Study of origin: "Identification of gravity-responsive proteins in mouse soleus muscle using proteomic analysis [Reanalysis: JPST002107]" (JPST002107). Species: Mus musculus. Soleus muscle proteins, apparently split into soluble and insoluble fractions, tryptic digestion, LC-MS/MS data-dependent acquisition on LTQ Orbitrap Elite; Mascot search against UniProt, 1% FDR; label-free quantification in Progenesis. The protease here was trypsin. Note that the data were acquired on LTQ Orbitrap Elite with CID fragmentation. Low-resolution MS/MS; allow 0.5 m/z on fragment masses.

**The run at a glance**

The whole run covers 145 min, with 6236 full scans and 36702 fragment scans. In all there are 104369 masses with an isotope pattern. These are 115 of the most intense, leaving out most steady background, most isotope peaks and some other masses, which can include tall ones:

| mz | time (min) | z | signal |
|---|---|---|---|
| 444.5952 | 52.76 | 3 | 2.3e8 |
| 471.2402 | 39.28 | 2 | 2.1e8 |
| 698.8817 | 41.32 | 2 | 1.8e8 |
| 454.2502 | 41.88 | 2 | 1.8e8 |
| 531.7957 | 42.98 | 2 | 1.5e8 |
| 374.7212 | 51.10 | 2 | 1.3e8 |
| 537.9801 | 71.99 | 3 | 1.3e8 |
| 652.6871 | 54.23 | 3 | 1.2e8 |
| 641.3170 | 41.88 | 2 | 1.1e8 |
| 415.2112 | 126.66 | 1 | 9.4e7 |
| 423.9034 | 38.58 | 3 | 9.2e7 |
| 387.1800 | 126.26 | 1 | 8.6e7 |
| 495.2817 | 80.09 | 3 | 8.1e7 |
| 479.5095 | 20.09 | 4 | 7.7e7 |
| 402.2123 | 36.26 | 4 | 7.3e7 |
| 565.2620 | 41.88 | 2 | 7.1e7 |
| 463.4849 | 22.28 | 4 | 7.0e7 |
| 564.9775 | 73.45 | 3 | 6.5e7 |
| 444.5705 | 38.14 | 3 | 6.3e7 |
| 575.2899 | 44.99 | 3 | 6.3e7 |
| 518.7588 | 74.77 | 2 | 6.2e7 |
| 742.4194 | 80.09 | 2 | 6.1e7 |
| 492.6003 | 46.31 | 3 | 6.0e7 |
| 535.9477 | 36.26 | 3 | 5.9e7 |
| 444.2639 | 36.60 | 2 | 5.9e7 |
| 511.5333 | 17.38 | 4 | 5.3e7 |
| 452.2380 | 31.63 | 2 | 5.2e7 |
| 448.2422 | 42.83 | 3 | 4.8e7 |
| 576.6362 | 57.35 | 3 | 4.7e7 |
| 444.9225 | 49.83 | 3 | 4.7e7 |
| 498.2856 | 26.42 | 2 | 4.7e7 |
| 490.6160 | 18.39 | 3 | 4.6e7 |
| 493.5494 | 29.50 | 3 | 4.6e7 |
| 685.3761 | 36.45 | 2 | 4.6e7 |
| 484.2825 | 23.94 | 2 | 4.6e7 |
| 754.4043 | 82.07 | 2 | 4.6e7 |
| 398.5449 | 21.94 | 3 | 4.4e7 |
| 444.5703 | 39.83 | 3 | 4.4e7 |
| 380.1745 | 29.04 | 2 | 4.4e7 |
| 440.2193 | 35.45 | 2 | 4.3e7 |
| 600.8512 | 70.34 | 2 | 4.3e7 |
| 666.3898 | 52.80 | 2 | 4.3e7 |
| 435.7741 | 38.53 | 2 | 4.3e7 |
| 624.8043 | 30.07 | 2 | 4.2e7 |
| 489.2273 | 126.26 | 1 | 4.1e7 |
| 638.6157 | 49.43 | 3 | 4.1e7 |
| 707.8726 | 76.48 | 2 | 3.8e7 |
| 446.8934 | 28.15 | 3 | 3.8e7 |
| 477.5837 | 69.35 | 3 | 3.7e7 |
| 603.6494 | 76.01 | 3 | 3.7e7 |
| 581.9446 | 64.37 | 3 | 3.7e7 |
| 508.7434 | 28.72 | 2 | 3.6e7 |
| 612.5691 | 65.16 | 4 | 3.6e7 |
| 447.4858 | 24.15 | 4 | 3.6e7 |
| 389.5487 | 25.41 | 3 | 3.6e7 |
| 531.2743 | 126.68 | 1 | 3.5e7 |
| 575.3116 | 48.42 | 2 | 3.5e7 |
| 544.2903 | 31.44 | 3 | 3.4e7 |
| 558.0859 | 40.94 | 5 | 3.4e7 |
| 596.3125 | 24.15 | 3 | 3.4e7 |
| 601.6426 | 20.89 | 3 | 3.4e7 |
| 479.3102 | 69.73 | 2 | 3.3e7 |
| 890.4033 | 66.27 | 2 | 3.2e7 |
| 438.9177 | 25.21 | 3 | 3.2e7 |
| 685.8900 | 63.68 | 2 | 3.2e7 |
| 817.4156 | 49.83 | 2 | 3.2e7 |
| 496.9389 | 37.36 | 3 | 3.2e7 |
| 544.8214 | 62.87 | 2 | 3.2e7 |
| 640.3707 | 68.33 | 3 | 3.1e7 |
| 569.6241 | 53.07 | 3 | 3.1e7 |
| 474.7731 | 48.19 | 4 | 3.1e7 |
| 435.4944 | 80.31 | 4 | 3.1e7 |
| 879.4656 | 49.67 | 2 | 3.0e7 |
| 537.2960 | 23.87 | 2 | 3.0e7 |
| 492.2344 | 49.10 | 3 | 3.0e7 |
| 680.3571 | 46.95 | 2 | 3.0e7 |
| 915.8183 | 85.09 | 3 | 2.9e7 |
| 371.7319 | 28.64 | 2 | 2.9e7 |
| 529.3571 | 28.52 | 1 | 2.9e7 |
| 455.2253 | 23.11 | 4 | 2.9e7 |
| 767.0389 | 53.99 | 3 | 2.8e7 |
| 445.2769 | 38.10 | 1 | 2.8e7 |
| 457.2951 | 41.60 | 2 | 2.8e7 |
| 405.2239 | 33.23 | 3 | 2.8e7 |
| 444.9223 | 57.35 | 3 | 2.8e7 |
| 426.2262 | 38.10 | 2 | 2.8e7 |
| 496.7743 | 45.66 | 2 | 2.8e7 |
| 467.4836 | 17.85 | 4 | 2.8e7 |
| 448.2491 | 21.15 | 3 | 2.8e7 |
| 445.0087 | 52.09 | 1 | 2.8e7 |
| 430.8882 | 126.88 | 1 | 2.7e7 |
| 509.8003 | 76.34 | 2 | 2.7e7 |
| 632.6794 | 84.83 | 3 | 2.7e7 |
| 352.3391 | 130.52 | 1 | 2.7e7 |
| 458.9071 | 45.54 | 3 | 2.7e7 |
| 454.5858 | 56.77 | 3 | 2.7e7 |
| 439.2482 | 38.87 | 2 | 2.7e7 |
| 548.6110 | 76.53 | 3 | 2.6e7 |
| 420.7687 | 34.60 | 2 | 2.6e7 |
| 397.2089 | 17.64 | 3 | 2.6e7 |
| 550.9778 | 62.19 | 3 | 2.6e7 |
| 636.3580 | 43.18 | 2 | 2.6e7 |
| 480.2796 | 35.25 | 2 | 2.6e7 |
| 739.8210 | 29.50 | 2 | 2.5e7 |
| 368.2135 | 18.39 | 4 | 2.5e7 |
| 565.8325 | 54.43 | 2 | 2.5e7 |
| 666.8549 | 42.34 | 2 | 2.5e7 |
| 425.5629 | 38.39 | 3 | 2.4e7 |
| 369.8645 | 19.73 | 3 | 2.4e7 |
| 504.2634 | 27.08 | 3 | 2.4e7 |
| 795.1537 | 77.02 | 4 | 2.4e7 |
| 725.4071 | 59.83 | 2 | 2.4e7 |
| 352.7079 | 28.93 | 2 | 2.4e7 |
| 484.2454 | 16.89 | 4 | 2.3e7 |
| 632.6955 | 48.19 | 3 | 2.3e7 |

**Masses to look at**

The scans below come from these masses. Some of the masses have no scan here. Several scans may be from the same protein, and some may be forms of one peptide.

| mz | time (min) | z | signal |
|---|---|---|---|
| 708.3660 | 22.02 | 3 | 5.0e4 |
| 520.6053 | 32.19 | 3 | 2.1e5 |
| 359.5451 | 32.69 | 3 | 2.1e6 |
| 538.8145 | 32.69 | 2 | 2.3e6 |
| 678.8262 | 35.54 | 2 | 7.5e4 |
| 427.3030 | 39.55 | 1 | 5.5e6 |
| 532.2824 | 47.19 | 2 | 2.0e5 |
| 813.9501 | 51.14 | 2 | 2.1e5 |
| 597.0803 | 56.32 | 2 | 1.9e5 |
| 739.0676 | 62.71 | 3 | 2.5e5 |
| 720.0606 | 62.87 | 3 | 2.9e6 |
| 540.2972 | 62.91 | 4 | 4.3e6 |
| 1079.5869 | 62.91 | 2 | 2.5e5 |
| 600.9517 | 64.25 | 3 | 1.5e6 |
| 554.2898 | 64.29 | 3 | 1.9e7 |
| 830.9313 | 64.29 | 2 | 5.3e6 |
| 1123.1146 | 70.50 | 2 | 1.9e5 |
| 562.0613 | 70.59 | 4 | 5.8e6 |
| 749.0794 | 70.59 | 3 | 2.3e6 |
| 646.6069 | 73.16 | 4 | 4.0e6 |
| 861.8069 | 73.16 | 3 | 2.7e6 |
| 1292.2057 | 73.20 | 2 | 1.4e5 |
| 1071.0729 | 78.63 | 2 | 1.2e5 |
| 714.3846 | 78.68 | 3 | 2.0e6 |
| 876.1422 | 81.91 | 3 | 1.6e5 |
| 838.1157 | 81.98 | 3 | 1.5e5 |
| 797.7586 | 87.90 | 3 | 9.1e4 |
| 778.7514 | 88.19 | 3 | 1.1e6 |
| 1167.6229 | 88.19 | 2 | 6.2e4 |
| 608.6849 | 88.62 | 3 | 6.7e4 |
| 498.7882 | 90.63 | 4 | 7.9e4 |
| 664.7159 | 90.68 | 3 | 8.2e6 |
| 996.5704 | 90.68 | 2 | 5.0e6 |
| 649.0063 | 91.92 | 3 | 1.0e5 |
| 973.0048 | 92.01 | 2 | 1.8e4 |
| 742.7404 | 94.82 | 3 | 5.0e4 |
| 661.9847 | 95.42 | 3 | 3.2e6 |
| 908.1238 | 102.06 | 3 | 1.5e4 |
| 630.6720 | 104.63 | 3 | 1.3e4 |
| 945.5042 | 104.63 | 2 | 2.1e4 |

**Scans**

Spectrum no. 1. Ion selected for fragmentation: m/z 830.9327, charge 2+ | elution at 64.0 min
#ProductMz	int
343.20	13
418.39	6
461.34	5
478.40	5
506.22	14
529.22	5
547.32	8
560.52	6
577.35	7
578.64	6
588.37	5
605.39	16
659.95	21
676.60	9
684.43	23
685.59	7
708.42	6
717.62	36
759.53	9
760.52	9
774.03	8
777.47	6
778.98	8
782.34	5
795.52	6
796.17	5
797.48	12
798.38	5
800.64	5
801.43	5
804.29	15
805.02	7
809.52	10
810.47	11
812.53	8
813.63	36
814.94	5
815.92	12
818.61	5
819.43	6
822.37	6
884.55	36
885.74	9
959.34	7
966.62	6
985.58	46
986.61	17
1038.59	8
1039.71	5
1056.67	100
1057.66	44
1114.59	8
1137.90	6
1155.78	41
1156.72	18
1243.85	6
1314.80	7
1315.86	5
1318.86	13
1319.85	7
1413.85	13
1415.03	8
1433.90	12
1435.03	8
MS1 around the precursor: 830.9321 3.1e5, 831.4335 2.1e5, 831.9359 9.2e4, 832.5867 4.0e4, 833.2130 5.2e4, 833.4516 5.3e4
Annotated peaks: {"343.20": "b3", "418.39": "y4", "478.40": "a4", "506.22": "b4", "547.32": "y5", "577.35": "a5", "578.64": "y11^2+", "588.37": "b5-NH3", "605.39": "b5", "659.95": "y12^2+", "676.60": "b6", "684.43": "y6", "685.59": "y6 iso1", "708.42": "y13-H2O^2+", "717.62": "y13^2+", "759.53": "b7-H2O", "760.52": "b7-NH3", "774.03": "y14^2+", "777.47": "b7", "797.48": "y7", "798.38": "y7 iso1", "884.55": "y8", "885.74": "y8 iso1", "985.58": "y9", "986.61": "y9 iso1", "1038.59": "y10-H2O", "1056.67": "y10", "1057.66": "y10 iso1", "1114.59": "b10", "1155.78": "y11", "1156.72": "y11 iso1", "1314.80": "b12", "1315.86": "b12 iso1", "1318.86": "y12", "1319.85": "y12 iso1", "1413.85": "b13", "1415.03": "b13 iso1", "1433.90": "y13", "1435.03": "y13 iso1"}
Candidate: NLDYVATSIHEAVTK
Confidence: 99%
Other contenders: nothing close
Source protein: Aspartate aminotransferase, cytoplasmic (Got1, P05201)

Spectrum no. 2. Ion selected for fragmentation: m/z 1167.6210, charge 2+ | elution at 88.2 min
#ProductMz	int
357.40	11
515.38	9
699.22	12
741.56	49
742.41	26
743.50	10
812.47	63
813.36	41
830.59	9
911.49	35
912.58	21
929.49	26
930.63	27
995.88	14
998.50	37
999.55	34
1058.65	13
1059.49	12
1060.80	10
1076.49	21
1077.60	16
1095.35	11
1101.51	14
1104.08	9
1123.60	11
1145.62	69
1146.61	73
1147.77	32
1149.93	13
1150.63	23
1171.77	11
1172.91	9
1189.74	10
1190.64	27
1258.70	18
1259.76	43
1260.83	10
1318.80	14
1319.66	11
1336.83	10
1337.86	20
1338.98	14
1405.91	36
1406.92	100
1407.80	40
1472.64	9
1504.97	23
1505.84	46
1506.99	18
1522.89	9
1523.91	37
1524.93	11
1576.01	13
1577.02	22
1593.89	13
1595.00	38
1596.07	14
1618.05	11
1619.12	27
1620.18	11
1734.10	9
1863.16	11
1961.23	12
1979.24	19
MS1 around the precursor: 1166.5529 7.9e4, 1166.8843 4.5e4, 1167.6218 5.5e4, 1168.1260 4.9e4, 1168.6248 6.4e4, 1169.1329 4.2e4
Annotated peaks: {"357.40": "y3", "515.38": "y5", "699.22": "b6-H2O", "741.56": "y7", "742.41": "y7 iso1", "812.47": "y8", "813.36": "y8 iso1", "830.59": "b7", "911.49": "b8-H2O", "929.49": "b8", "995.88": "y17^2+", "998.50": "y9", "1058.65": "b9-H2O", "1076.49": "b9", "1077.60": "b9 iso1", "1145.62": "y10", "1171.77": "b10-H2O", "1172.91": "b10-H2O iso1", "1189.74": "b10", "1258.70": "y11", "1318.80": "b11-H2O", "1336.83": "b11", "1405.91": "y12", "1504.97": "y13", "1505.84": "b12-NH3", "1506.99": "b12-NH3 iso1", "1522.89": "b12", "1593.89": "b13", "1618.05": "y14"}
Candidate: ESKKEDLVFIFWAPESAPLK
Confidence: 99%
Other contenders: nothing close
Source protein: Cofilin-2 (Cfl2, P45591)

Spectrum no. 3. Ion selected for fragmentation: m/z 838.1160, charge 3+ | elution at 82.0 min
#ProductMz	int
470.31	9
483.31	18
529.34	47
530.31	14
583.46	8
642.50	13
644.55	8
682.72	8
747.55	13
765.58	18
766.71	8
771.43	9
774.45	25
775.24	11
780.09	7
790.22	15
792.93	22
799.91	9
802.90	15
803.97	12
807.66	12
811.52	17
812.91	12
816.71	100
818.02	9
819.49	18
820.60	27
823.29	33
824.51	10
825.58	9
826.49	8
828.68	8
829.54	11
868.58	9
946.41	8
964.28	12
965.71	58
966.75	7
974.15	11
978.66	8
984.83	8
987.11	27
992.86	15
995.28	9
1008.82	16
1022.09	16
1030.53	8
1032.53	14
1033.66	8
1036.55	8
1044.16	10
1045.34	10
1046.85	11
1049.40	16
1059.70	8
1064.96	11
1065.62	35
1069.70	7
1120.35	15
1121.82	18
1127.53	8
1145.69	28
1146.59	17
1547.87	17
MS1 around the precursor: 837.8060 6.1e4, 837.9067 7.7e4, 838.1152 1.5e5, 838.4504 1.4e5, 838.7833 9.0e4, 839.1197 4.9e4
Annotated peaks: {"470.31": "y4", "583.46": "y5", "682.72": "y6", "765.58": "b14-H2O^2+", "774.45": "b14^2+", "823.29": "b15^2+", "868.58": "y7", "965.71": "y8", "966.75": "y8 iso1", "987.11": "y17^2+", "1022.09": "b18^2+", "1036.55": "y18^2+", "1120.35": "b20^2+", "1121.82": "y20^2+", "1547.87": "b14"}
Candidate: [Carbamidomethyl]-VNLGVGAYRTDESQPWVLPVVR
Confidence: 35%
Other contenders: anything else, 65%
Source protein: Aspartate aminotransferase, cytoplasmic (Got1, P05201), if the peptide is right

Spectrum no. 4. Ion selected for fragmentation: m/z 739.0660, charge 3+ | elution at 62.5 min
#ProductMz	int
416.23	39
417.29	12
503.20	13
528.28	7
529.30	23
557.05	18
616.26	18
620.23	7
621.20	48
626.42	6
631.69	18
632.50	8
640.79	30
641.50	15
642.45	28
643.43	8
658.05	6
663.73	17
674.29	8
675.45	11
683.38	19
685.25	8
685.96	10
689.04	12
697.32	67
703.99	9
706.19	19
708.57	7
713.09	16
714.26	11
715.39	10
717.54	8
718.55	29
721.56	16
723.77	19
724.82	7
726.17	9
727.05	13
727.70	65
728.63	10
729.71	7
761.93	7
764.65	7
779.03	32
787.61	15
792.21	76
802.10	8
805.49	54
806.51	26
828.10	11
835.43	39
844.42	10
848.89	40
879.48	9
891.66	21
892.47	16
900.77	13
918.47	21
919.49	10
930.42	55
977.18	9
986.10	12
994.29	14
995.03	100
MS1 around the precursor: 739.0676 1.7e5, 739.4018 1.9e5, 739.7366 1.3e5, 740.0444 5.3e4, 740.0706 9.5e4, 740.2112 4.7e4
Annotated peaks: {"416.23": "y4", "417.29": "y4 iso1", "503.20": "b4-NH3", "529.30": "y5", "616.26": "b5-NH3", "621.20": "y10^2+", "642.45": "y6", "643.43": "y6 iso1", "685.25": "y11^2+", "787.61": "b12^2+", "792.21": "y13^2+", "805.49": "y7", "806.51": "y7 iso1", "844.42": "b13^2+", "848.89": "y14^2+", "891.66": "b14-H2O^2+", "900.77": "b14^2+", "918.47": "y8", "919.49": "y8 iso1", "930.42": "y15^2+", "995.03": "y16^2+"}
Candidate: QVEYLVNEK[Carbamidomethyl]HIYLLPSGR
Confidence: 35%
Other contenders: QVEYLVNEKH[Carbamidomethyl]IYLLPSGR, 30%; QVEYLVNE[Carbamidomethyl]KHIYLLPSGR, 5%; anything else, 30%
Too few site-determining ions to place the modification firmly.
Source protein: Aspartate aminotransferase, cytoplasmic (Got1, P05201), if the peptide is right

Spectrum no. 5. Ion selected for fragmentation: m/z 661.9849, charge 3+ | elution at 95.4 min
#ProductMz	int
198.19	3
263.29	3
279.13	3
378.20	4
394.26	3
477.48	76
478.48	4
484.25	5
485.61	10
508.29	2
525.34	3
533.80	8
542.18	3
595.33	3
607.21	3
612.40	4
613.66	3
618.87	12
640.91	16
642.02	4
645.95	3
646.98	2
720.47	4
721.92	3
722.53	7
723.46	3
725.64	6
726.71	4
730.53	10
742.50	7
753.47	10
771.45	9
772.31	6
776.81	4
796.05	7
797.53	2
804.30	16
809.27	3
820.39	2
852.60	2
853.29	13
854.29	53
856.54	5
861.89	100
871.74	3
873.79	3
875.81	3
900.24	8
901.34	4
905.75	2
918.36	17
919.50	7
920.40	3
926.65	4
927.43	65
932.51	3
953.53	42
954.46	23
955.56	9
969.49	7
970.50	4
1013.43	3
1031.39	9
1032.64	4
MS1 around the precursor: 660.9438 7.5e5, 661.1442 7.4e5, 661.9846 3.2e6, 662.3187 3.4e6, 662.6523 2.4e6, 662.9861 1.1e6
Annotated peaks: {"279.13": "b2", "394.26": "b3", "477.48": "y8^2+", "484.25": "y4", "533.80": "y9^2+", "595.33": "y5-NH3", "612.40": "y5", "722.53": "y12^2+", "771.45": "b6", "772.31": "b6 iso1", "796.05": "y13^2+", "853.29": "y14^2+", "856.54": "y7", "918.36": "b7", "927.43": "y15^2+", "953.53": "y8", "954.46": "y8 iso1", "1013.43": "b8-H2O", "1031.39": "b8"}
Candidate: MM[Oxidation]DFETFLPMLQHISK
Confidence: 70%
Other contenders: M[Oxidation]MDFETFLPMLQHISK, 30%
Too few site-determining ions to place the modification firmly.
Source protein: Myosin light chain 3 (Myl3, P09542)

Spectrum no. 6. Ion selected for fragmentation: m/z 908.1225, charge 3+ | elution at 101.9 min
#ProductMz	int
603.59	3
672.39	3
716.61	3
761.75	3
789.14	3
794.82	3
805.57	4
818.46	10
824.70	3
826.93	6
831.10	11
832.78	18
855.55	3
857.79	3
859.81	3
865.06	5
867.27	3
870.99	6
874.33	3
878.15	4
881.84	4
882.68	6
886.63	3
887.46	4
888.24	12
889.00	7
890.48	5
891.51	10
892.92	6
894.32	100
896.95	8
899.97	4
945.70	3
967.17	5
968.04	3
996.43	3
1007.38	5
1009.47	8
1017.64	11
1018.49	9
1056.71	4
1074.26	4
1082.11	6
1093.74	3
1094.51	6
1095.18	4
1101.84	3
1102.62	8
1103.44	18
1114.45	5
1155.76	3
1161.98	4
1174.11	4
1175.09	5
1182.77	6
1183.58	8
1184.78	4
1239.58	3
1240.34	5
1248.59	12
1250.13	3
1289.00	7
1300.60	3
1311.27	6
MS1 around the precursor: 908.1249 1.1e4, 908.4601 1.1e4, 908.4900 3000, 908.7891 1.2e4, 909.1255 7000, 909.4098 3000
Annotated peaks: {"831.10": "y15^2+", "832.78": "y22^3+", "891.51": "b8", "1017.64": "y18^2+", "1056.71": "y10", "1102.62": "y20^2+", "1155.76": "y11", "1248.59": "y22^2+"}
Candidate: INMC[Carbamidomethyl]GLTTK[Carbamyl]NLDYVATSIHEAVTK
Confidence: 35%
Other contenders: anything else, 65%
Source protein: Aspartate aminotransferase, cytoplasmic (Got1, P05201), if the peptide is right

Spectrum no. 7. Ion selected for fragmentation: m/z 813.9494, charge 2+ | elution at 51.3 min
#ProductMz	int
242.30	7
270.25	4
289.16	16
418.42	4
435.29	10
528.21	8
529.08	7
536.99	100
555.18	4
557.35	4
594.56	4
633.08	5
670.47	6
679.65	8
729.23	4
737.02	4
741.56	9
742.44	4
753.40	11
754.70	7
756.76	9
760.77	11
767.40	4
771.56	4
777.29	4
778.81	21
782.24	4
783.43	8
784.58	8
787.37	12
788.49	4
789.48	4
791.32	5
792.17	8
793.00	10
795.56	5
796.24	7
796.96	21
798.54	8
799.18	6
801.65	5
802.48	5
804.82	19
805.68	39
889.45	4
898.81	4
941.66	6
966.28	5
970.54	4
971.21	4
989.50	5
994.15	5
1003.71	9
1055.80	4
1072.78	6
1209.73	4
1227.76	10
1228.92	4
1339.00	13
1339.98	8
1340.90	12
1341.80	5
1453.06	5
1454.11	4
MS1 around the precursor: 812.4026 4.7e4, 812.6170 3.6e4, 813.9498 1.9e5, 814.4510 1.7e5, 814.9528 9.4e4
Annotated peaks: {"242.30": "a2", "270.25": "b2", "289.16": "y2", "418.42": "y3", "536.99": "y9^2+", "594.56": "y10^2+", "679.65": "y12^2+", "729.23": "y13^2+", "741.56": "y6-NH3", "742.44": "y6-NH3 iso1", "756.76": "b7", "804.82": "parent-H2O^2+", "941.66": "y8-NH3", "1055.80": "y9-NH3", "1072.78": "y9", "1209.73": "b11", "1227.76": "y11-NH3", "1228.92": "y11-NH3 iso1", "1339.00": "b12", "1340.90": "y12-NH3", "1341.80": "y12-NH3 iso1", "1453.06": "b13", "1454.11": "b13 iso1"}
Candidate: [Carbamidomethyl]-LVLGDNSLAIRENR
Confidence: 85%
Other contenders: anything else, 15%
Source protein: Aspartate aminotransferase, cytoplasmic (Got1, P05201)

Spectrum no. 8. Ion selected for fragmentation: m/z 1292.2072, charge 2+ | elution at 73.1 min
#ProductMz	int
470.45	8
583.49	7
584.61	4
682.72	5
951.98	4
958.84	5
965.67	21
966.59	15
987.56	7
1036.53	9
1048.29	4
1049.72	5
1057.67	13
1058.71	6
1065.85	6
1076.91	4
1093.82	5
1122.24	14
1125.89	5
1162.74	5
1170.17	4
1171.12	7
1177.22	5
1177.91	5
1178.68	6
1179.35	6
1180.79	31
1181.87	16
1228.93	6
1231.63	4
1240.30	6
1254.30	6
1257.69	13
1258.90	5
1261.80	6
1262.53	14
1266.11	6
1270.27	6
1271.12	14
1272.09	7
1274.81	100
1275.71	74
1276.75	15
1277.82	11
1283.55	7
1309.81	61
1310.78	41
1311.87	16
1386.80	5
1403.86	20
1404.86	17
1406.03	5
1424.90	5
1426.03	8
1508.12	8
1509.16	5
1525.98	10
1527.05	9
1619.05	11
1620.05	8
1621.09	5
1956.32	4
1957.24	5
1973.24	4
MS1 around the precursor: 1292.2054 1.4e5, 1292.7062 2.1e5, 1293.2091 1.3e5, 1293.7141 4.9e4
Annotated peaks: {"470.45": "y4", "682.72": "y6", "958.84": "y16^2+", "965.67": "y8", "966.59": "y8 iso1", "1036.53": "y18^2+", "1057.67": "b19^2+", "1058.71": "b10", "1093.82": "y9", "1162.74": "y10-H2O", "1178.68": "y21^2+", "1180.79": "y10", "1181.87": "y10 iso1", "1257.69": "b12-NH3", "1274.81": "b12", "1275.71": "b12 iso1", "1283.55": "parent-H2O^2+", "1309.81": "y11", "1310.78": "y11 iso1", "1386.80": "b13-NH3", "1403.86": "b13", "1404.86": "b13 iso1", "1424.90": "y12", "1525.98": "y13", "1527.05": "y13 iso1", "1619.05": "b15", "1620.05": "b15 iso1"}
Candidate: KVNLGVGAYRTDESQPWVLPVVR
Confidence: 99%
Other contenders: nothing close
Source protein: Aspartate aminotransferase, cytoplasmic (Got1, P05201)

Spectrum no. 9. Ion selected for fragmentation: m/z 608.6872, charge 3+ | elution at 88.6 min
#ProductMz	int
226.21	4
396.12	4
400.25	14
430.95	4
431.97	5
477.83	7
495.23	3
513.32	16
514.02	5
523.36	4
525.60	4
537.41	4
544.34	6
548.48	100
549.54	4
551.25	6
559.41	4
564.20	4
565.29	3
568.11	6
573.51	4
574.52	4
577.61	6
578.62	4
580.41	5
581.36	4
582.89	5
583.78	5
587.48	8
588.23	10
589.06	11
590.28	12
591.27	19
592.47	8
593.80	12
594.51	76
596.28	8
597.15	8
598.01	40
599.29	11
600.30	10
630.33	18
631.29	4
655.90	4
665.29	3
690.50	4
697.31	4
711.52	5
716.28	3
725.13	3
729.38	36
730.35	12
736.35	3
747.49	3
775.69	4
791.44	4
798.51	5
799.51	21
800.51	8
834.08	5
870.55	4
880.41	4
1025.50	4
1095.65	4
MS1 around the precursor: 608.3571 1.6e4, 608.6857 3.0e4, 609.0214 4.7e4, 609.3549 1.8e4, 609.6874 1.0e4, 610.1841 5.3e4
Annotated peaks: {"400.25": "y7^2+", "477.83": "b9^2+", "513.32": "b10^2+", "548.48": "y10^2+", "587.48": "y5-H2O", "588.23": "y5-NH3", "598.01": "y11^2+", "630.33": "b6", "631.29": "b6 iso1", "729.38": "b7", "730.35": "b7 iso1", "799.51": "y7", "800.51": "y7 iso1", "870.55": "y8", "1025.50": "b10", "1095.65": "y10"}
Candidate: PSVFAQVPQAPPVLVFK
Confidence: 85%
Other contenders: anything else, 15%
Source protein: Aspartate aminotransferase, cytoplasmic (Got1, P05201)

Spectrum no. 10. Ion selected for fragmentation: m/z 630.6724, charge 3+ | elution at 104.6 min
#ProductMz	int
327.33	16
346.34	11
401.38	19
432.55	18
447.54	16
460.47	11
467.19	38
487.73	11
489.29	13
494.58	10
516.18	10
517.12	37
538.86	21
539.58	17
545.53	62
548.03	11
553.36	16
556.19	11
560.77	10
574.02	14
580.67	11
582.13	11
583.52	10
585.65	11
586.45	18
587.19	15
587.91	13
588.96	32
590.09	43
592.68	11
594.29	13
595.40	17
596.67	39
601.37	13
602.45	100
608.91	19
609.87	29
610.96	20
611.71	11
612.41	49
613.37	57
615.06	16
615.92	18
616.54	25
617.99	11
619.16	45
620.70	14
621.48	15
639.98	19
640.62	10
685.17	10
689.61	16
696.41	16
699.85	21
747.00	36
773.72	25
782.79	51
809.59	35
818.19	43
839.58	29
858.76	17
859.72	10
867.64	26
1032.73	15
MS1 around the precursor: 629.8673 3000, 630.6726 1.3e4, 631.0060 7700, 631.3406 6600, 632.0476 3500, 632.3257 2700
Annotated peaks: {"327.33": "b3", "538.86": "y8^2+", "590.09": "y4", "594.29": "b6-H2O", "596.67": "y9^2+", "612.41": "b6", "639.98": "y10^2+", "696.41": "y11^2+", "747.00": "y12^2+", "782.79": "y13^2+", "818.19": "y14^2+", "867.64": "y15^2+"}
Candidate: [Carbamyl]-IVAATLSDPELFKEWK
Confidence: 85%
Other contenders: anything else, 15%
Source protein: Aspartate aminotransferase, cytoplasmic (Got1, P05201)

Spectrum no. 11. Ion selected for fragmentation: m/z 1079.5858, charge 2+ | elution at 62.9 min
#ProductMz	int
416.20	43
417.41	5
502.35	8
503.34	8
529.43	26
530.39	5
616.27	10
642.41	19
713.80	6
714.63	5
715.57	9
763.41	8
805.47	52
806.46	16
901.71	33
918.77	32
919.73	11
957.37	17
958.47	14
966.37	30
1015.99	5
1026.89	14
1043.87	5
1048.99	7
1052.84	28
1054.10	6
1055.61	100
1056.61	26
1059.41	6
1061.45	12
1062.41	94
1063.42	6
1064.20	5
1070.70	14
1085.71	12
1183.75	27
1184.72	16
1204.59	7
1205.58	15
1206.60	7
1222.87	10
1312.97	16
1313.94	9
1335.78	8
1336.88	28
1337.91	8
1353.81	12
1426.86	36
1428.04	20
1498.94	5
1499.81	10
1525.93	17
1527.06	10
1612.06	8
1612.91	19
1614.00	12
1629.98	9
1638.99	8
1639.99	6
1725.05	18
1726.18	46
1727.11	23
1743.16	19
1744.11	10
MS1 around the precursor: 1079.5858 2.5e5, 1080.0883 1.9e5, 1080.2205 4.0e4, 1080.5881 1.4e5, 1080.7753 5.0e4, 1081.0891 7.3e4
Annotated peaks: {"416.20": "y4", "502.35": "b4-H2O", "503.34": "b4-NH3", "529.43": "y5", "530.39": "y5 iso1", "616.27": "b5-NH3", "642.41": "y6", "715.57": "b6-NH3", "763.41": "y13^2+", "805.47": "y7", "806.46": "y7 iso1", "901.71": "y15^2+", "918.77": "y8", "919.73": "y8 iso1", "957.37": "b8-H2O or y16-H2O^2+", "966.37": "y16^2+", "1015.99": "y17^2+", "1055.61": "y9", "1056.61": "y9 iso1", "1070.70": "parent-H2O^2+", "1085.71": "b9-H2O", "1183.75": "y10", "1184.72": "y10 iso1", "1312.97": "y11", "1313.94": "y11 iso1", "1335.78": "b11-H2O", "1336.88": "b11-NH3", "1337.91": "b11-NH3 iso1", "1353.81": "b11", "1426.86": "y12", "1428.04": "y12 iso1", "1498.94": "b12-H2O", "1499.81": "b12-NH3", "1525.93": "y13", "1527.06": "y13 iso1", "1612.06": "b13-H2O", "1612.91": "b13-NH3", "1614.00": "b13-NH3 iso1", "1629.98": "b13", "1638.99": "y14", "1639.99": "y14 iso1", "1725.05": "b14-H2O", "1743.16": "b14", "1744.11": "b14 iso1"}
Candidate: QVEYLVNEKHIYLLPSGR
Confidence: 99%
Other contenders: nothing close
Source protein: Aspartate aminotransferase, cytoplasmic (Got1, P05201)

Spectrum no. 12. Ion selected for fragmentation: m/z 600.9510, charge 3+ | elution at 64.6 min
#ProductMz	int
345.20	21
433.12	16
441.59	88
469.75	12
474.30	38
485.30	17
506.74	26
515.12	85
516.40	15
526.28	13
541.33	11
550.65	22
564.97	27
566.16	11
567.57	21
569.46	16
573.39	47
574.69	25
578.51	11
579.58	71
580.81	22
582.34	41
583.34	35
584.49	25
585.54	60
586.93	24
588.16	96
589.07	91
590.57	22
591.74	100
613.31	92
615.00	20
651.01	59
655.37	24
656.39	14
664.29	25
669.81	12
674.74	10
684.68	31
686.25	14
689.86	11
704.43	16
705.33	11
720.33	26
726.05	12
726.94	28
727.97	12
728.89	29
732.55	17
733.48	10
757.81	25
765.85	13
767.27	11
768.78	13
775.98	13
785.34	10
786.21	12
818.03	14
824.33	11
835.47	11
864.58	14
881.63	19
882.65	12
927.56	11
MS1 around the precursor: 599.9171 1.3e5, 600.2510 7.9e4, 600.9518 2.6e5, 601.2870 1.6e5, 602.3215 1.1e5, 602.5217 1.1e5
Annotated peaks: {"345.20": "y3", "474.30": "y4", "516.40": "b4", "541.33": "b9^2+", "573.39": "y5", "615.00": "y10^2+ or b10^2+", "664.29": "b11^2+", "728.89": "b12^2+", "835.47": "y7"}
Candidate: [Carbamidomethyl]-NKDTGTYEDFVEGLR
Confidence: 50%
Other contenders: NK[Carbamidomethyl]DTGTYEDFVEGLR, 15%; NKD[Carbamidomethyl]TGTYEDFVEGLR, 5%; anything else, 30%
Too few site-determining ions to place the modification firmly.
Source protein: Myosin light chain 3 (Myl3, P09542), if the peptide is right

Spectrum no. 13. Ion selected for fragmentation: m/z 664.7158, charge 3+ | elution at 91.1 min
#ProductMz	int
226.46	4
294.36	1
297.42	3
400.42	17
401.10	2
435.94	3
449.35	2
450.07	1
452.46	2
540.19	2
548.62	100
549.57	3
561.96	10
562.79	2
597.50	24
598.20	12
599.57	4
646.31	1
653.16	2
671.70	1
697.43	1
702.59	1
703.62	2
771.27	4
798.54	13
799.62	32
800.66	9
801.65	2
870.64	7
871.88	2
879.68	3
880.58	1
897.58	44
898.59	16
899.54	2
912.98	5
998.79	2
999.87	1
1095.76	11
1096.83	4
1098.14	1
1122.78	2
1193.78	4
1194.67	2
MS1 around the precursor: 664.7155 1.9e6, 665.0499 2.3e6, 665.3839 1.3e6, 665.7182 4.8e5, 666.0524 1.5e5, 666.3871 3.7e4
Compared with scan 9, the neutral mass is about 168.09 Da heavier. Recurring here: scan 9's y7, y7^2+, y8, y10, y10^2+ and y11^2+. Moved by the same mass, divided by the ion's charge: that scan's b6 to 798.54 (b8 here), b7 to 897.58 (b9 here), b9^2+ to 561.96 (b11^2+ here), b10 to 1193.78 (b12 here), b10^2+ to 597.50 (b12^2+ here).
Annotated peaks: {"400.42": "y7^2+", "435.94": "y8^2+", "452.46": "b5", "548.62": "y10^2+", "561.96": "b11^2+", "597.50": "b12^2+", "598.20": "y11^2+", "599.57": "b6", "702.59": "y6", "771.27": "y14^2+", "798.54": "b8", "799.62": "y7", "870.64": "y8", "897.58": "b9", "898.59": "b9 iso1", "998.79": "y9", "999.87": "y9 iso1", "1095.76": "y10", "1096.83": "y10 iso1", "1122.78": "b11", "1193.78": "b12", "1194.67": "b12 iso1"}
Candidate: APPSVFAQVPQAPPVLVFK
Confidence: 99%
Other contenders: nothing close
Source protein: Aspartate aminotransferase, cytoplasmic (Got1, P05201)

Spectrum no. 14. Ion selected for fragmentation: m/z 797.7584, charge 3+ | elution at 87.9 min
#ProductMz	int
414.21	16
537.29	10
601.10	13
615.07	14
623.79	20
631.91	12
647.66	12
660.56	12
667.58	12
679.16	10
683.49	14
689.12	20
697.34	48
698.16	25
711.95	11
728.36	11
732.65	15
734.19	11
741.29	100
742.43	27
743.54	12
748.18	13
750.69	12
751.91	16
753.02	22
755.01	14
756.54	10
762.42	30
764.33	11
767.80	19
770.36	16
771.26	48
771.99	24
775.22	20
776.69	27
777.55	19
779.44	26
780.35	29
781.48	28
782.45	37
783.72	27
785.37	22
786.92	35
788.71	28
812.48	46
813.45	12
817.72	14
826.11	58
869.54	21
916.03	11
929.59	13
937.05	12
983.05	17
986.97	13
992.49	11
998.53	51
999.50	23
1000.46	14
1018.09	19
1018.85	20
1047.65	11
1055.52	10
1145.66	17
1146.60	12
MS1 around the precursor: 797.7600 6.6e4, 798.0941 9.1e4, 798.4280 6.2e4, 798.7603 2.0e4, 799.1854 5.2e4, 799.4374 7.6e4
Annotated peaks: no assignments
Candidate: no peptide assigned

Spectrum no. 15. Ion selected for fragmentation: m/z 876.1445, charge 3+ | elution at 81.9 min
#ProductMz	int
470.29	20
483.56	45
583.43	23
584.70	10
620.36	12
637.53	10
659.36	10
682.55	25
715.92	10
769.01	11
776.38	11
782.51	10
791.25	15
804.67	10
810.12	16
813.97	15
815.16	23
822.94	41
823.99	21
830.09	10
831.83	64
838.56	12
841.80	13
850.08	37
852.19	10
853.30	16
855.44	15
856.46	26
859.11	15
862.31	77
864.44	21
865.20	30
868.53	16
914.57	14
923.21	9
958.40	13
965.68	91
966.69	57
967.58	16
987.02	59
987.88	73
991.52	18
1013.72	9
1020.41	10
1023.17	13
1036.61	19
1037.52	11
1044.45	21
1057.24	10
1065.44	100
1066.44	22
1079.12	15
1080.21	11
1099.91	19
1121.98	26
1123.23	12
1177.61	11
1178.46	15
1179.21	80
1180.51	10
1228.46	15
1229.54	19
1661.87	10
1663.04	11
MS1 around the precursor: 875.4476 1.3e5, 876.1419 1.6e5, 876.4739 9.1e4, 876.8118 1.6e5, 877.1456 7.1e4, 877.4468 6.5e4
Relative to scan 8, this peptide measures about 43.01 Da heavier. Shared peaks include that scan's y4, y6, y8, y10 and y18^2+. Shifted by that mass, divided by the ion's charge: that scan's b15 to 1661.87, b19^2+ to 1079.12.
Annotated peaks: {"470.29": "y4", "483.56": "y8^2+", "583.43": "y5", "659.36": "b12^2+", "682.55": "y6", "782.51": "b8", "831.83": "b15^2+", "841.80": "y14^2+", "868.53": "y7", "923.21": "y15^2+", "965.68": "y8", "966.69": "y8 iso1", "987.02": "y17^2+", "1013.72": "b18-H2O^2+", "1036.61": "y18^2+", "1065.44": "y19^2+", "1079.12": "b19^2+", "1121.98": "y20^2+", "1177.61": "b21^2+", "1180.51": "y10", "1228.46": "y22^2+", "1661.87": "b15", "1663.04": "b15 iso1"}
Candidate: K[Carbamyl]VNLGVGAYRTDESQPWVLPVVR
Confidence: 55%
Other contenders: [Carbamyl]-KVNLGVGAYRTDESQPWVLPVVR, 35%
Too few site-determining ions to place the modification firmly.
Source protein: Aspartate aminotransferase, cytoplasmic (Got1, P05201)

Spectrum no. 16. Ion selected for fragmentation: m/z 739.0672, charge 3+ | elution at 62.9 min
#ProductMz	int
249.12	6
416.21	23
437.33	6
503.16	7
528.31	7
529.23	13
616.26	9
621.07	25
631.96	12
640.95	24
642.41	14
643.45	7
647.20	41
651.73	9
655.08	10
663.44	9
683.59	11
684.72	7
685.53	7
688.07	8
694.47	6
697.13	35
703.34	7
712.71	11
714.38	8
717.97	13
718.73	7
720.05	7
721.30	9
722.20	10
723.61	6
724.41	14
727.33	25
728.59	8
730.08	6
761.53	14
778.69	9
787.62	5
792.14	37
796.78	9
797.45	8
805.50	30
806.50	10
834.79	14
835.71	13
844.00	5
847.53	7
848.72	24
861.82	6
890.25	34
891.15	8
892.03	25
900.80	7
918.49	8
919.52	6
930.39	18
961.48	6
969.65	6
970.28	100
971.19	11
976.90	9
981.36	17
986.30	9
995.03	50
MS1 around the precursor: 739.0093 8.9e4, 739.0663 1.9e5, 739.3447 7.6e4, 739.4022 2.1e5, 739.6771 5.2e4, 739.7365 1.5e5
Relative to scan 11, this peptide measures about 57.02 Da heavier. Recurring here: that scan's y4, y5, y6, y7 and y8. Moved by the same mass, divided by the ion's charge: that scan's y13^2+ to 792.14, y15^2+ to 930.39, y16^2+ to 995.03.
Annotated peaks: {"416.21": "y4", "503.16": "b4-NH3", "529.23": "y5", "616.26": "b5-NH3", "621.07": "y10^2+", "642.41": "y6", "643.45": "y6 iso1", "685.53": "y11^2+", "714.38": "b6-H2O", "792.14": "y13^2+", "805.50": "y7", "806.50": "y7 iso1", "844.00": "b13^2+", "848.72": "y14^2+", "918.49": "y8", "930.39": "y15^2+", "995.03": "y16^2+"}
Candidate: QVEYLVNEK[Carbamidomethyl]HIYLLPSGR
Confidence: 55%
Other contenders: QVEYLVNEKH[Carbamidomethyl]IYLLPSGR, 10%; QVEYLVNE[Carbamidomethyl]KHIYLLPSGR, 5%; anything else, 30%
Too few site-determining ions to place the modification firmly.
Source protein: Aspartate aminotransferase, cytoplasmic (Got1, P05201), if the peptide is right

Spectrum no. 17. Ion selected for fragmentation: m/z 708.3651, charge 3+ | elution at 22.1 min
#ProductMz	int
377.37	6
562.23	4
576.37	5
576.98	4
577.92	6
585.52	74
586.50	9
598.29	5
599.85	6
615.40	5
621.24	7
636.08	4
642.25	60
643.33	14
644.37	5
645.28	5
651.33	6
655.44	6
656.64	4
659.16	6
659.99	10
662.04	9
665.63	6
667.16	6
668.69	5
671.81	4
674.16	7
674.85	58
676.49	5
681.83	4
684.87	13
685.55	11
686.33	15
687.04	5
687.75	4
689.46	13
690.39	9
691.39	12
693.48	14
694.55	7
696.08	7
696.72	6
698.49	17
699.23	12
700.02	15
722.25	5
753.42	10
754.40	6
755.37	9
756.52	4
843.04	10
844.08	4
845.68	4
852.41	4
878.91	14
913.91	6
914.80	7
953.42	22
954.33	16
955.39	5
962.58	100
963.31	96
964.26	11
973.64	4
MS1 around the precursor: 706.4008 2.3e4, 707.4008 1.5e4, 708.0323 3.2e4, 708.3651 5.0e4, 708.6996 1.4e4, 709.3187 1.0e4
Annotated peaks: {"585.52": "y11^2+", "642.25": "y19^3+", "686.33": "y7 or y13^2+", "843.04": "y16^2+", "878.91": "y17^2+", "953.42": "b10", "954.33": "b10 iso1", "962.58": "y19^2+"}
Candidate: TPPAANQASDPEEKGKPGSIK at M+1
Confidence: 85%
Other contenders: anything else, 15%
Source protein: Purkinje cell protein 4-like protein 1 (Pcp4l1, Q6W8Q3)

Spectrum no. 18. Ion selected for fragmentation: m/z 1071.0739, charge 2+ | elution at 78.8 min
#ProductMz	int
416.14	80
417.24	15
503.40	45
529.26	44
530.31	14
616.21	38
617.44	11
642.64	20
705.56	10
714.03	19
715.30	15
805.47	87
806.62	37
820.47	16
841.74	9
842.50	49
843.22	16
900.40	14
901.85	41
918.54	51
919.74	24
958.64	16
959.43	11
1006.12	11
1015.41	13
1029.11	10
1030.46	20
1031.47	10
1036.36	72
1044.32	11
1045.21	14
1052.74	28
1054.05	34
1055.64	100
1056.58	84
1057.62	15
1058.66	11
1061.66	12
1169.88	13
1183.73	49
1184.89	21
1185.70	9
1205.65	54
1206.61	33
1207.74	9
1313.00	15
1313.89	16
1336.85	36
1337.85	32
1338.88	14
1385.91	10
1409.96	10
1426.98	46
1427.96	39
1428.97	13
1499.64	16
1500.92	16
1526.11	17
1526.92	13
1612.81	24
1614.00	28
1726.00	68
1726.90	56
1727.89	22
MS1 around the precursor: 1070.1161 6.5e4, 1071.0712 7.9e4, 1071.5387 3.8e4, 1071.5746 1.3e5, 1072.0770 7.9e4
Relative to scan 11, this peptide measures about 17.02 Da lighter. The peaks in common include that scan's y7, y8, y9, y10, y11, y12, y13 and y15^2+. Shifted by that mass: that scan's b11 to 1336.85, b13 to 1612.81, b14 to 1726.00.
Annotated peaks: {"416.14": "y4", "417.24": "y4 iso1", "503.40": "b4", "529.26": "y5", "530.31": "y5 iso1", "616.21": "b5", "642.64": "y6", "714.03": "y12^2+", "715.30": "b6", "805.47": "y7", "806.62": "y7 iso1", "901.85": "y15^2+", "918.54": "y8", "919.74": "y8 iso1", "958.64": "b8", "1055.64": "y9", "1056.58": "y9 iso1", "1183.73": "y10", "1184.89": "y10 iso1", "1205.65": "b10-H2O", "1206.61": "b10-H2O iso1", "1313.00": "y11", "1313.89": "y11 iso1", "1336.85": "b11", "1337.85": "b11 iso1", "1426.98": "y12", "1427.96": "y12 iso1", "1499.64": "b12", "1526.11": "y13", "1526.92": "y13 iso1", "1612.81": "b13", "1614.00": "b13 iso1", "1726.00": "b14", "1726.90": "b14 iso1"}
Candidate: [Gln->pyro-Glu]-QVEYLVNEKHIYLLPSGR
Confidence: 99%
Other contenders: nothing close
Source protein: Aspartate aminotransferase, cytoplasmic (Got1, P05201)

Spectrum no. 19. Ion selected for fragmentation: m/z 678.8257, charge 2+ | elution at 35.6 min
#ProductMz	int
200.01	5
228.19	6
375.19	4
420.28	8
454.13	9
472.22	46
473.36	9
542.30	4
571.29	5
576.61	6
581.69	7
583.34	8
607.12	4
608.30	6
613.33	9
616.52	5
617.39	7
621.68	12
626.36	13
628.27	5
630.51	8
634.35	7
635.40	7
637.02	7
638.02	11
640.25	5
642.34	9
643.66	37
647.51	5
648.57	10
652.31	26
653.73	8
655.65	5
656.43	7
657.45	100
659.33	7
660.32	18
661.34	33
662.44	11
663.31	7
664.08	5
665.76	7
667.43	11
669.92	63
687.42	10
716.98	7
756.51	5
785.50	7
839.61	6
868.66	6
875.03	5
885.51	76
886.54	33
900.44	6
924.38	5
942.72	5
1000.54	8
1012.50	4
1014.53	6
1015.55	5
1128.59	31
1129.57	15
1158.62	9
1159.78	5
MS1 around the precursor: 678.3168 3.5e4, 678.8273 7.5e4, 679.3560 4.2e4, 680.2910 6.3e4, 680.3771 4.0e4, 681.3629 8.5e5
Annotated peaks: {"228.19": "a3", "454.13": "b5-H2O", "472.22": "b5", "473.36": "b5 iso1", "630.51": "y11^2+", "642.34": "a7", "652.31": "b7-H2O", "669.92": "parent-H2O^2+", "687.42": "y5", "885.51": "y7", "886.54": "y7 iso1", "1000.54": "y8", "1158.62": "y10", "1159.78": "y10 iso1"}
Candidate: PTGTDPTPEQWK
Confidence: 75%
Other contenders: anything else, 25%
Source protein: Aspartate aminotransferase, cytoplasmic (Got1, P05201), if the peptide is right

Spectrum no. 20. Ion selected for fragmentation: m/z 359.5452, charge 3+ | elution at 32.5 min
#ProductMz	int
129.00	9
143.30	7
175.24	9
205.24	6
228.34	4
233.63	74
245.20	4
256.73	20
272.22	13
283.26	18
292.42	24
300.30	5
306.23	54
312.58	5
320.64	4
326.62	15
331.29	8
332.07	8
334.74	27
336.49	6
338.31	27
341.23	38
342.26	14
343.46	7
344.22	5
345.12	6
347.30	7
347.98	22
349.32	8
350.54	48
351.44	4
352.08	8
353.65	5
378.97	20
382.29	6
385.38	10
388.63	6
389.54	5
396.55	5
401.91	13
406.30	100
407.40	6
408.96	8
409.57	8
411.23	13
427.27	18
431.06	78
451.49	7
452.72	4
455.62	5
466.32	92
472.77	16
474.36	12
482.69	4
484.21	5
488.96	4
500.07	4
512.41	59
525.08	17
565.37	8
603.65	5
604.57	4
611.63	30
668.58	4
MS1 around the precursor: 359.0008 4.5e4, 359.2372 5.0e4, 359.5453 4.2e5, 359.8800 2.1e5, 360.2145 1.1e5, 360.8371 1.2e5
Annotated peaks: {"175.24": "y1", "233.63": "y4^2+", "256.73": "b5^2+", "283.26": "y5^2+", "306.23": "b6^2+", "334.74": "b7^2+", "338.31": "y2", "466.32": "y4", "512.41": "b5", "565.37": "y5", "668.58": "b7"}
Candidate: KVNLGVGAYR
Confidence: 99%
Other contenders: nothing close
Source protein: Aspartate aminotransferase, cytoplasmic (Got1, P05201)

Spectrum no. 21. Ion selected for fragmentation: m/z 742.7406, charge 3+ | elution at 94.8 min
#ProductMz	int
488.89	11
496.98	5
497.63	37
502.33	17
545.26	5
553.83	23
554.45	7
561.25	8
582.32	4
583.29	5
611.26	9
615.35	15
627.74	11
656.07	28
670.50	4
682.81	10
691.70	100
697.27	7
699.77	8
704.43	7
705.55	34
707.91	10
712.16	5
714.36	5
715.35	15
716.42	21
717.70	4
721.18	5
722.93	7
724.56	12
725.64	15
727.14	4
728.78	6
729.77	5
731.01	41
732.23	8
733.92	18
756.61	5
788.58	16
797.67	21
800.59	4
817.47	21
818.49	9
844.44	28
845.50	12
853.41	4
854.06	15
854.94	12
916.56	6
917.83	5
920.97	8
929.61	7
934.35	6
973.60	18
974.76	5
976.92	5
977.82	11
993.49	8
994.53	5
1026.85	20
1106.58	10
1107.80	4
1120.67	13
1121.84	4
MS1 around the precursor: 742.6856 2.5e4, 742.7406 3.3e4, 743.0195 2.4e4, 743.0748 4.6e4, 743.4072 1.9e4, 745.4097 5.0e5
Annotated peaks: no assignments
Candidate: unassigned

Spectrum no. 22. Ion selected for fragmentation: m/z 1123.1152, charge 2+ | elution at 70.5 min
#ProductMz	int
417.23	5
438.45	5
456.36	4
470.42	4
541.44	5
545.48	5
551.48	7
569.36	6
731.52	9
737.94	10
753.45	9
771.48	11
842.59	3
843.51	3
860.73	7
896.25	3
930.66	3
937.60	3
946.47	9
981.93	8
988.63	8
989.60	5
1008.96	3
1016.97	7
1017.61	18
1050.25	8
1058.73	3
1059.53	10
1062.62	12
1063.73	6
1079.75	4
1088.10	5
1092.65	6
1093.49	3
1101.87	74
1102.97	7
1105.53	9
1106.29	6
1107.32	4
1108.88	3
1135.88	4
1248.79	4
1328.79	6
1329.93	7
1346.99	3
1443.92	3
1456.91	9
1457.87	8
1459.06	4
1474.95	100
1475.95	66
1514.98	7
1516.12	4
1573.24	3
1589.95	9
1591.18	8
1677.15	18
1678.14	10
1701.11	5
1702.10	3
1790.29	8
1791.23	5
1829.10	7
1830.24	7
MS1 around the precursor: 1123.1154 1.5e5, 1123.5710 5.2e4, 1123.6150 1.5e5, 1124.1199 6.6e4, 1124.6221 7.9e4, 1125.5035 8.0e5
Annotated peaks: {"417.23": "y4", "438.45": "b5-H2O", "456.36": "b5", "541.44": "a6", "545.48": "y5", "551.48": "b6-H2O", "569.36": "b6", "731.52": "y6", "737.94": "y12^2+", "753.45": "b8-H2O", "771.48": "b8", "842.59": "y7-H2O", "843.51": "y7-NH3", "860.73": "y7", "946.47": "y16^2+", "981.93": "y17^2+", "988.63": "y8", "989.60": "y8 iso1", "1092.65": "b11-H2O", "1093.49": "b11-H2O iso1", "1135.88": "y9", "1248.79": "y10", "1456.91": "y12-H2O", "1457.87": "y12-H2O iso1", "1474.95": "y12", "1475.95": "y12 iso1", "1514.98": "b14", "1516.12": "b14 iso1", "1589.95": "y13", "1677.15": "y14", "1678.14": "y14 iso1", "1701.11": "b15", "1702.10": "b15 iso1", "1790.29": "y15", "1791.23": "y15 iso1", "1829.10": "b16", "1830.24": "b16 iso1"}
Candidate: IVAATLSDPELFKEWKGNVK
Confidence: 99%
Other contenders: nothing close
Source protein: Aspartate aminotransferase, cytoplasmic (Got1, P05201)

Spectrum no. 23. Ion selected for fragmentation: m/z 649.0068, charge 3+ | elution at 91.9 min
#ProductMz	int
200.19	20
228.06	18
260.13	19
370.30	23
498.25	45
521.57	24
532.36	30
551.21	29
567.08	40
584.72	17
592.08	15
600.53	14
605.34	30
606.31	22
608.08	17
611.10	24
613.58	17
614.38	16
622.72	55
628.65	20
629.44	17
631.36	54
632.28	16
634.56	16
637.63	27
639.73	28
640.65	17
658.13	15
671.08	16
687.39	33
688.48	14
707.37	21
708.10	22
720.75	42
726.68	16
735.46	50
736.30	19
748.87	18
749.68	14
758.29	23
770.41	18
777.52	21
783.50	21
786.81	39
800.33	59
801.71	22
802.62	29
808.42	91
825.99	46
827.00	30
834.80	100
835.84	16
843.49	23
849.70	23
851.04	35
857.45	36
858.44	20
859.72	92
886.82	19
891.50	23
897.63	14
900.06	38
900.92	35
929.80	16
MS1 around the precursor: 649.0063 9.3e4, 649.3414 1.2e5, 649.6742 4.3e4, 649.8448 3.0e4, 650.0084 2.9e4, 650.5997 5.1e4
Relative to scan 1, the neutral mass is about 284.15 Da heavier. Shared peaks include scan 1's b5 and b7. Moved by the same mass, divided by the ion's charge: that scan's y11^2+ to 720.75 (y13^2+ here), y13^2+ to 859.72 (y15^2+ here).
Annotated peaks: {"200.19": "a2", "228.06": "b2", "260.13": "y2", "532.36": "y4", "584.72": "y10^2+", "605.34": "b5", "622.72": "b11^2+", "631.36": "y5", "632.28": "y5 iso1", "658.13": "b12^2+", "671.08": "y12^2+", "707.37": "b13^2+", "720.75": "y13^2+", "758.29": "b14^2+", "777.52": "b7", "843.49": "b15^2+", "859.72": "y15^2+", "900.06": "b16^2+"}
Candidate: NLDYVATSIHEAVTK[Carbamyl]IQ
Confidence: 85%
Other contenders: anything else, 15%
Source protein: Aspartate aminotransferase, cytoplasmic (Got1, P05201)

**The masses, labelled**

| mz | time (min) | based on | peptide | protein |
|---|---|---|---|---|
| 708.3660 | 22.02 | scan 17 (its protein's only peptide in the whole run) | TPPAANQASDPEEKGKPGSIK at M+1 | Pcp4l1 (rests on one peptide) |
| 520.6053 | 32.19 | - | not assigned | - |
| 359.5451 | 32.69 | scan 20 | KVNLGVGAYR | Got1 |
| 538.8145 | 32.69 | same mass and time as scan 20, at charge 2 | KVNLGVGAYR | Got1 |
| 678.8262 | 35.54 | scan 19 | PTGTDPTPEQWK (uncertain) | Got1, if the peptide is right |
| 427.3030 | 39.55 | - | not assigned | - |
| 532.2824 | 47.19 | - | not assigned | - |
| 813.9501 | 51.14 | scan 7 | [Carbamidomethyl]-LVLGDNSLAIRENR | Got1 |
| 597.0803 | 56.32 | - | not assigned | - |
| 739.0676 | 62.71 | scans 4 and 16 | QVEYLVNEK[Carbamidomethyl]HIYLLPSGR (uncertain) | Got1, if the peptide is right |
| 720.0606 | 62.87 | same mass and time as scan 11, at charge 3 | QVEYLVNEKHIYLLPSGR | Got1 |
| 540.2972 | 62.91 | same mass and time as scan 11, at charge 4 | QVEYLVNEKHIYLLPSGR | Got1 |
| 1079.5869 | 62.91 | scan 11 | QVEYLVNEKHIYLLPSGR | Got1 |
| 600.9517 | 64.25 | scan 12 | [Carbamidomethyl]-NKDTGTYEDFVEGLR (uncertain) | Myl3, if the peptide is right |
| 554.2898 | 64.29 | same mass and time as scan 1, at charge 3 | NLDYVATSIHEAVTK | Got1 |
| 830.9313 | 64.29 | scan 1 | NLDYVATSIHEAVTK | Got1 |
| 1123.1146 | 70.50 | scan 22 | IVAATLSDPELFKEWKGNVK | Got1 |
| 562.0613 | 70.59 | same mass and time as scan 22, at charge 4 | IVAATLSDPELFKEWKGNVK | Got1 |
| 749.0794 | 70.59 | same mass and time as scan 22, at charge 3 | IVAATLSDPELFKEWKGNVK | Got1 |
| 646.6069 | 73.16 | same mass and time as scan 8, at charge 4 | KVNLGVGAYRTDESQPWVLPVVR | Got1 |
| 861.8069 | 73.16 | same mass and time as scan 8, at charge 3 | KVNLGVGAYRTDESQPWVLPVVR | Got1 |
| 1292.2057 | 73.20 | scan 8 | KVNLGVGAYRTDESQPWVLPVVR | Got1 |
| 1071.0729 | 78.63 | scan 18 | [Gln->pyro-Glu]-QVEYLVNEKHIYLLPSGR | Got1 |
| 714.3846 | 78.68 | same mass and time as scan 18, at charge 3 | [Gln->pyro-Glu]-QVEYLVNEKHIYLLPSGR | Got1 |
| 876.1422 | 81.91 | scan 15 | K[Carbamyl]VNLGVGAYRTDESQPWVLPVVR (site uncertain) | Got1 |
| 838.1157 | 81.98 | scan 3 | [Carbamidomethyl]-VNLGVGAYRTDESQPWVLPVVR (only a guess) | Got1, if the peptide is right |
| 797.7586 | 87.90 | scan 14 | not assigned | - |
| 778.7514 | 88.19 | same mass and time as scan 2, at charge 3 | ESKKEDLVFIFWAPESAPLK | Cfl2 |
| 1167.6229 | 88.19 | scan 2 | ESKKEDLVFIFWAPESAPLK | Cfl2 |
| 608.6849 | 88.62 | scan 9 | PSVFAQVPQAPPVLVFK | Got1 |
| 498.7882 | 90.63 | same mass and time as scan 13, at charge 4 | APPSVFAQVPQAPPVLVFK | Got1 |
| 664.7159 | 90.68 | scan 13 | APPSVFAQVPQAPPVLVFK | Got1 |
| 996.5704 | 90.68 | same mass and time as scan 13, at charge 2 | APPSVFAQVPQAPPVLVFK | Got1 |
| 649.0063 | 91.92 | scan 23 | NLDYVATSIHEAVTK[Carbamyl]IQ | Got1 |
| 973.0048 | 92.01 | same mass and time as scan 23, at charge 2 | NLDYVATSIHEAVTK[Carbamyl]IQ | Got1 |
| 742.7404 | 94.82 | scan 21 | not assigned | - |
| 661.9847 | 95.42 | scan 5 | MM[Oxidation]DFETFLPMLQHISK (site uncertain) | Myl3 |
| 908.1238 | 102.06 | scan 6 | INMC[Carbamidomethyl]GLTTK[Carbamyl]NLDYVATSIHEAVTK (only a guess) | Got1, if the peptide is right |
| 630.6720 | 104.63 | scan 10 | [Carbamyl]-IVAATLSDPELFKEWK | Got1 |
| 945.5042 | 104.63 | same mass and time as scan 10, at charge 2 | [Carbamyl]-IVAATLSDPELFKEWK | Got1 |

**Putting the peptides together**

- Scans 1, 7, 8, 9, 10, 11, 13, 15, 18, 20, 22 and 23: 10 peptides of Aspartate aminotransferase, cytoplasmic (Got1, P05201). These scans cover residues 2-20, 33-55, 87-100, 306-325, 370-387 and 397-413 of its 413 residues. Scans 3, 4, 6, 16 and 19 may belong here too.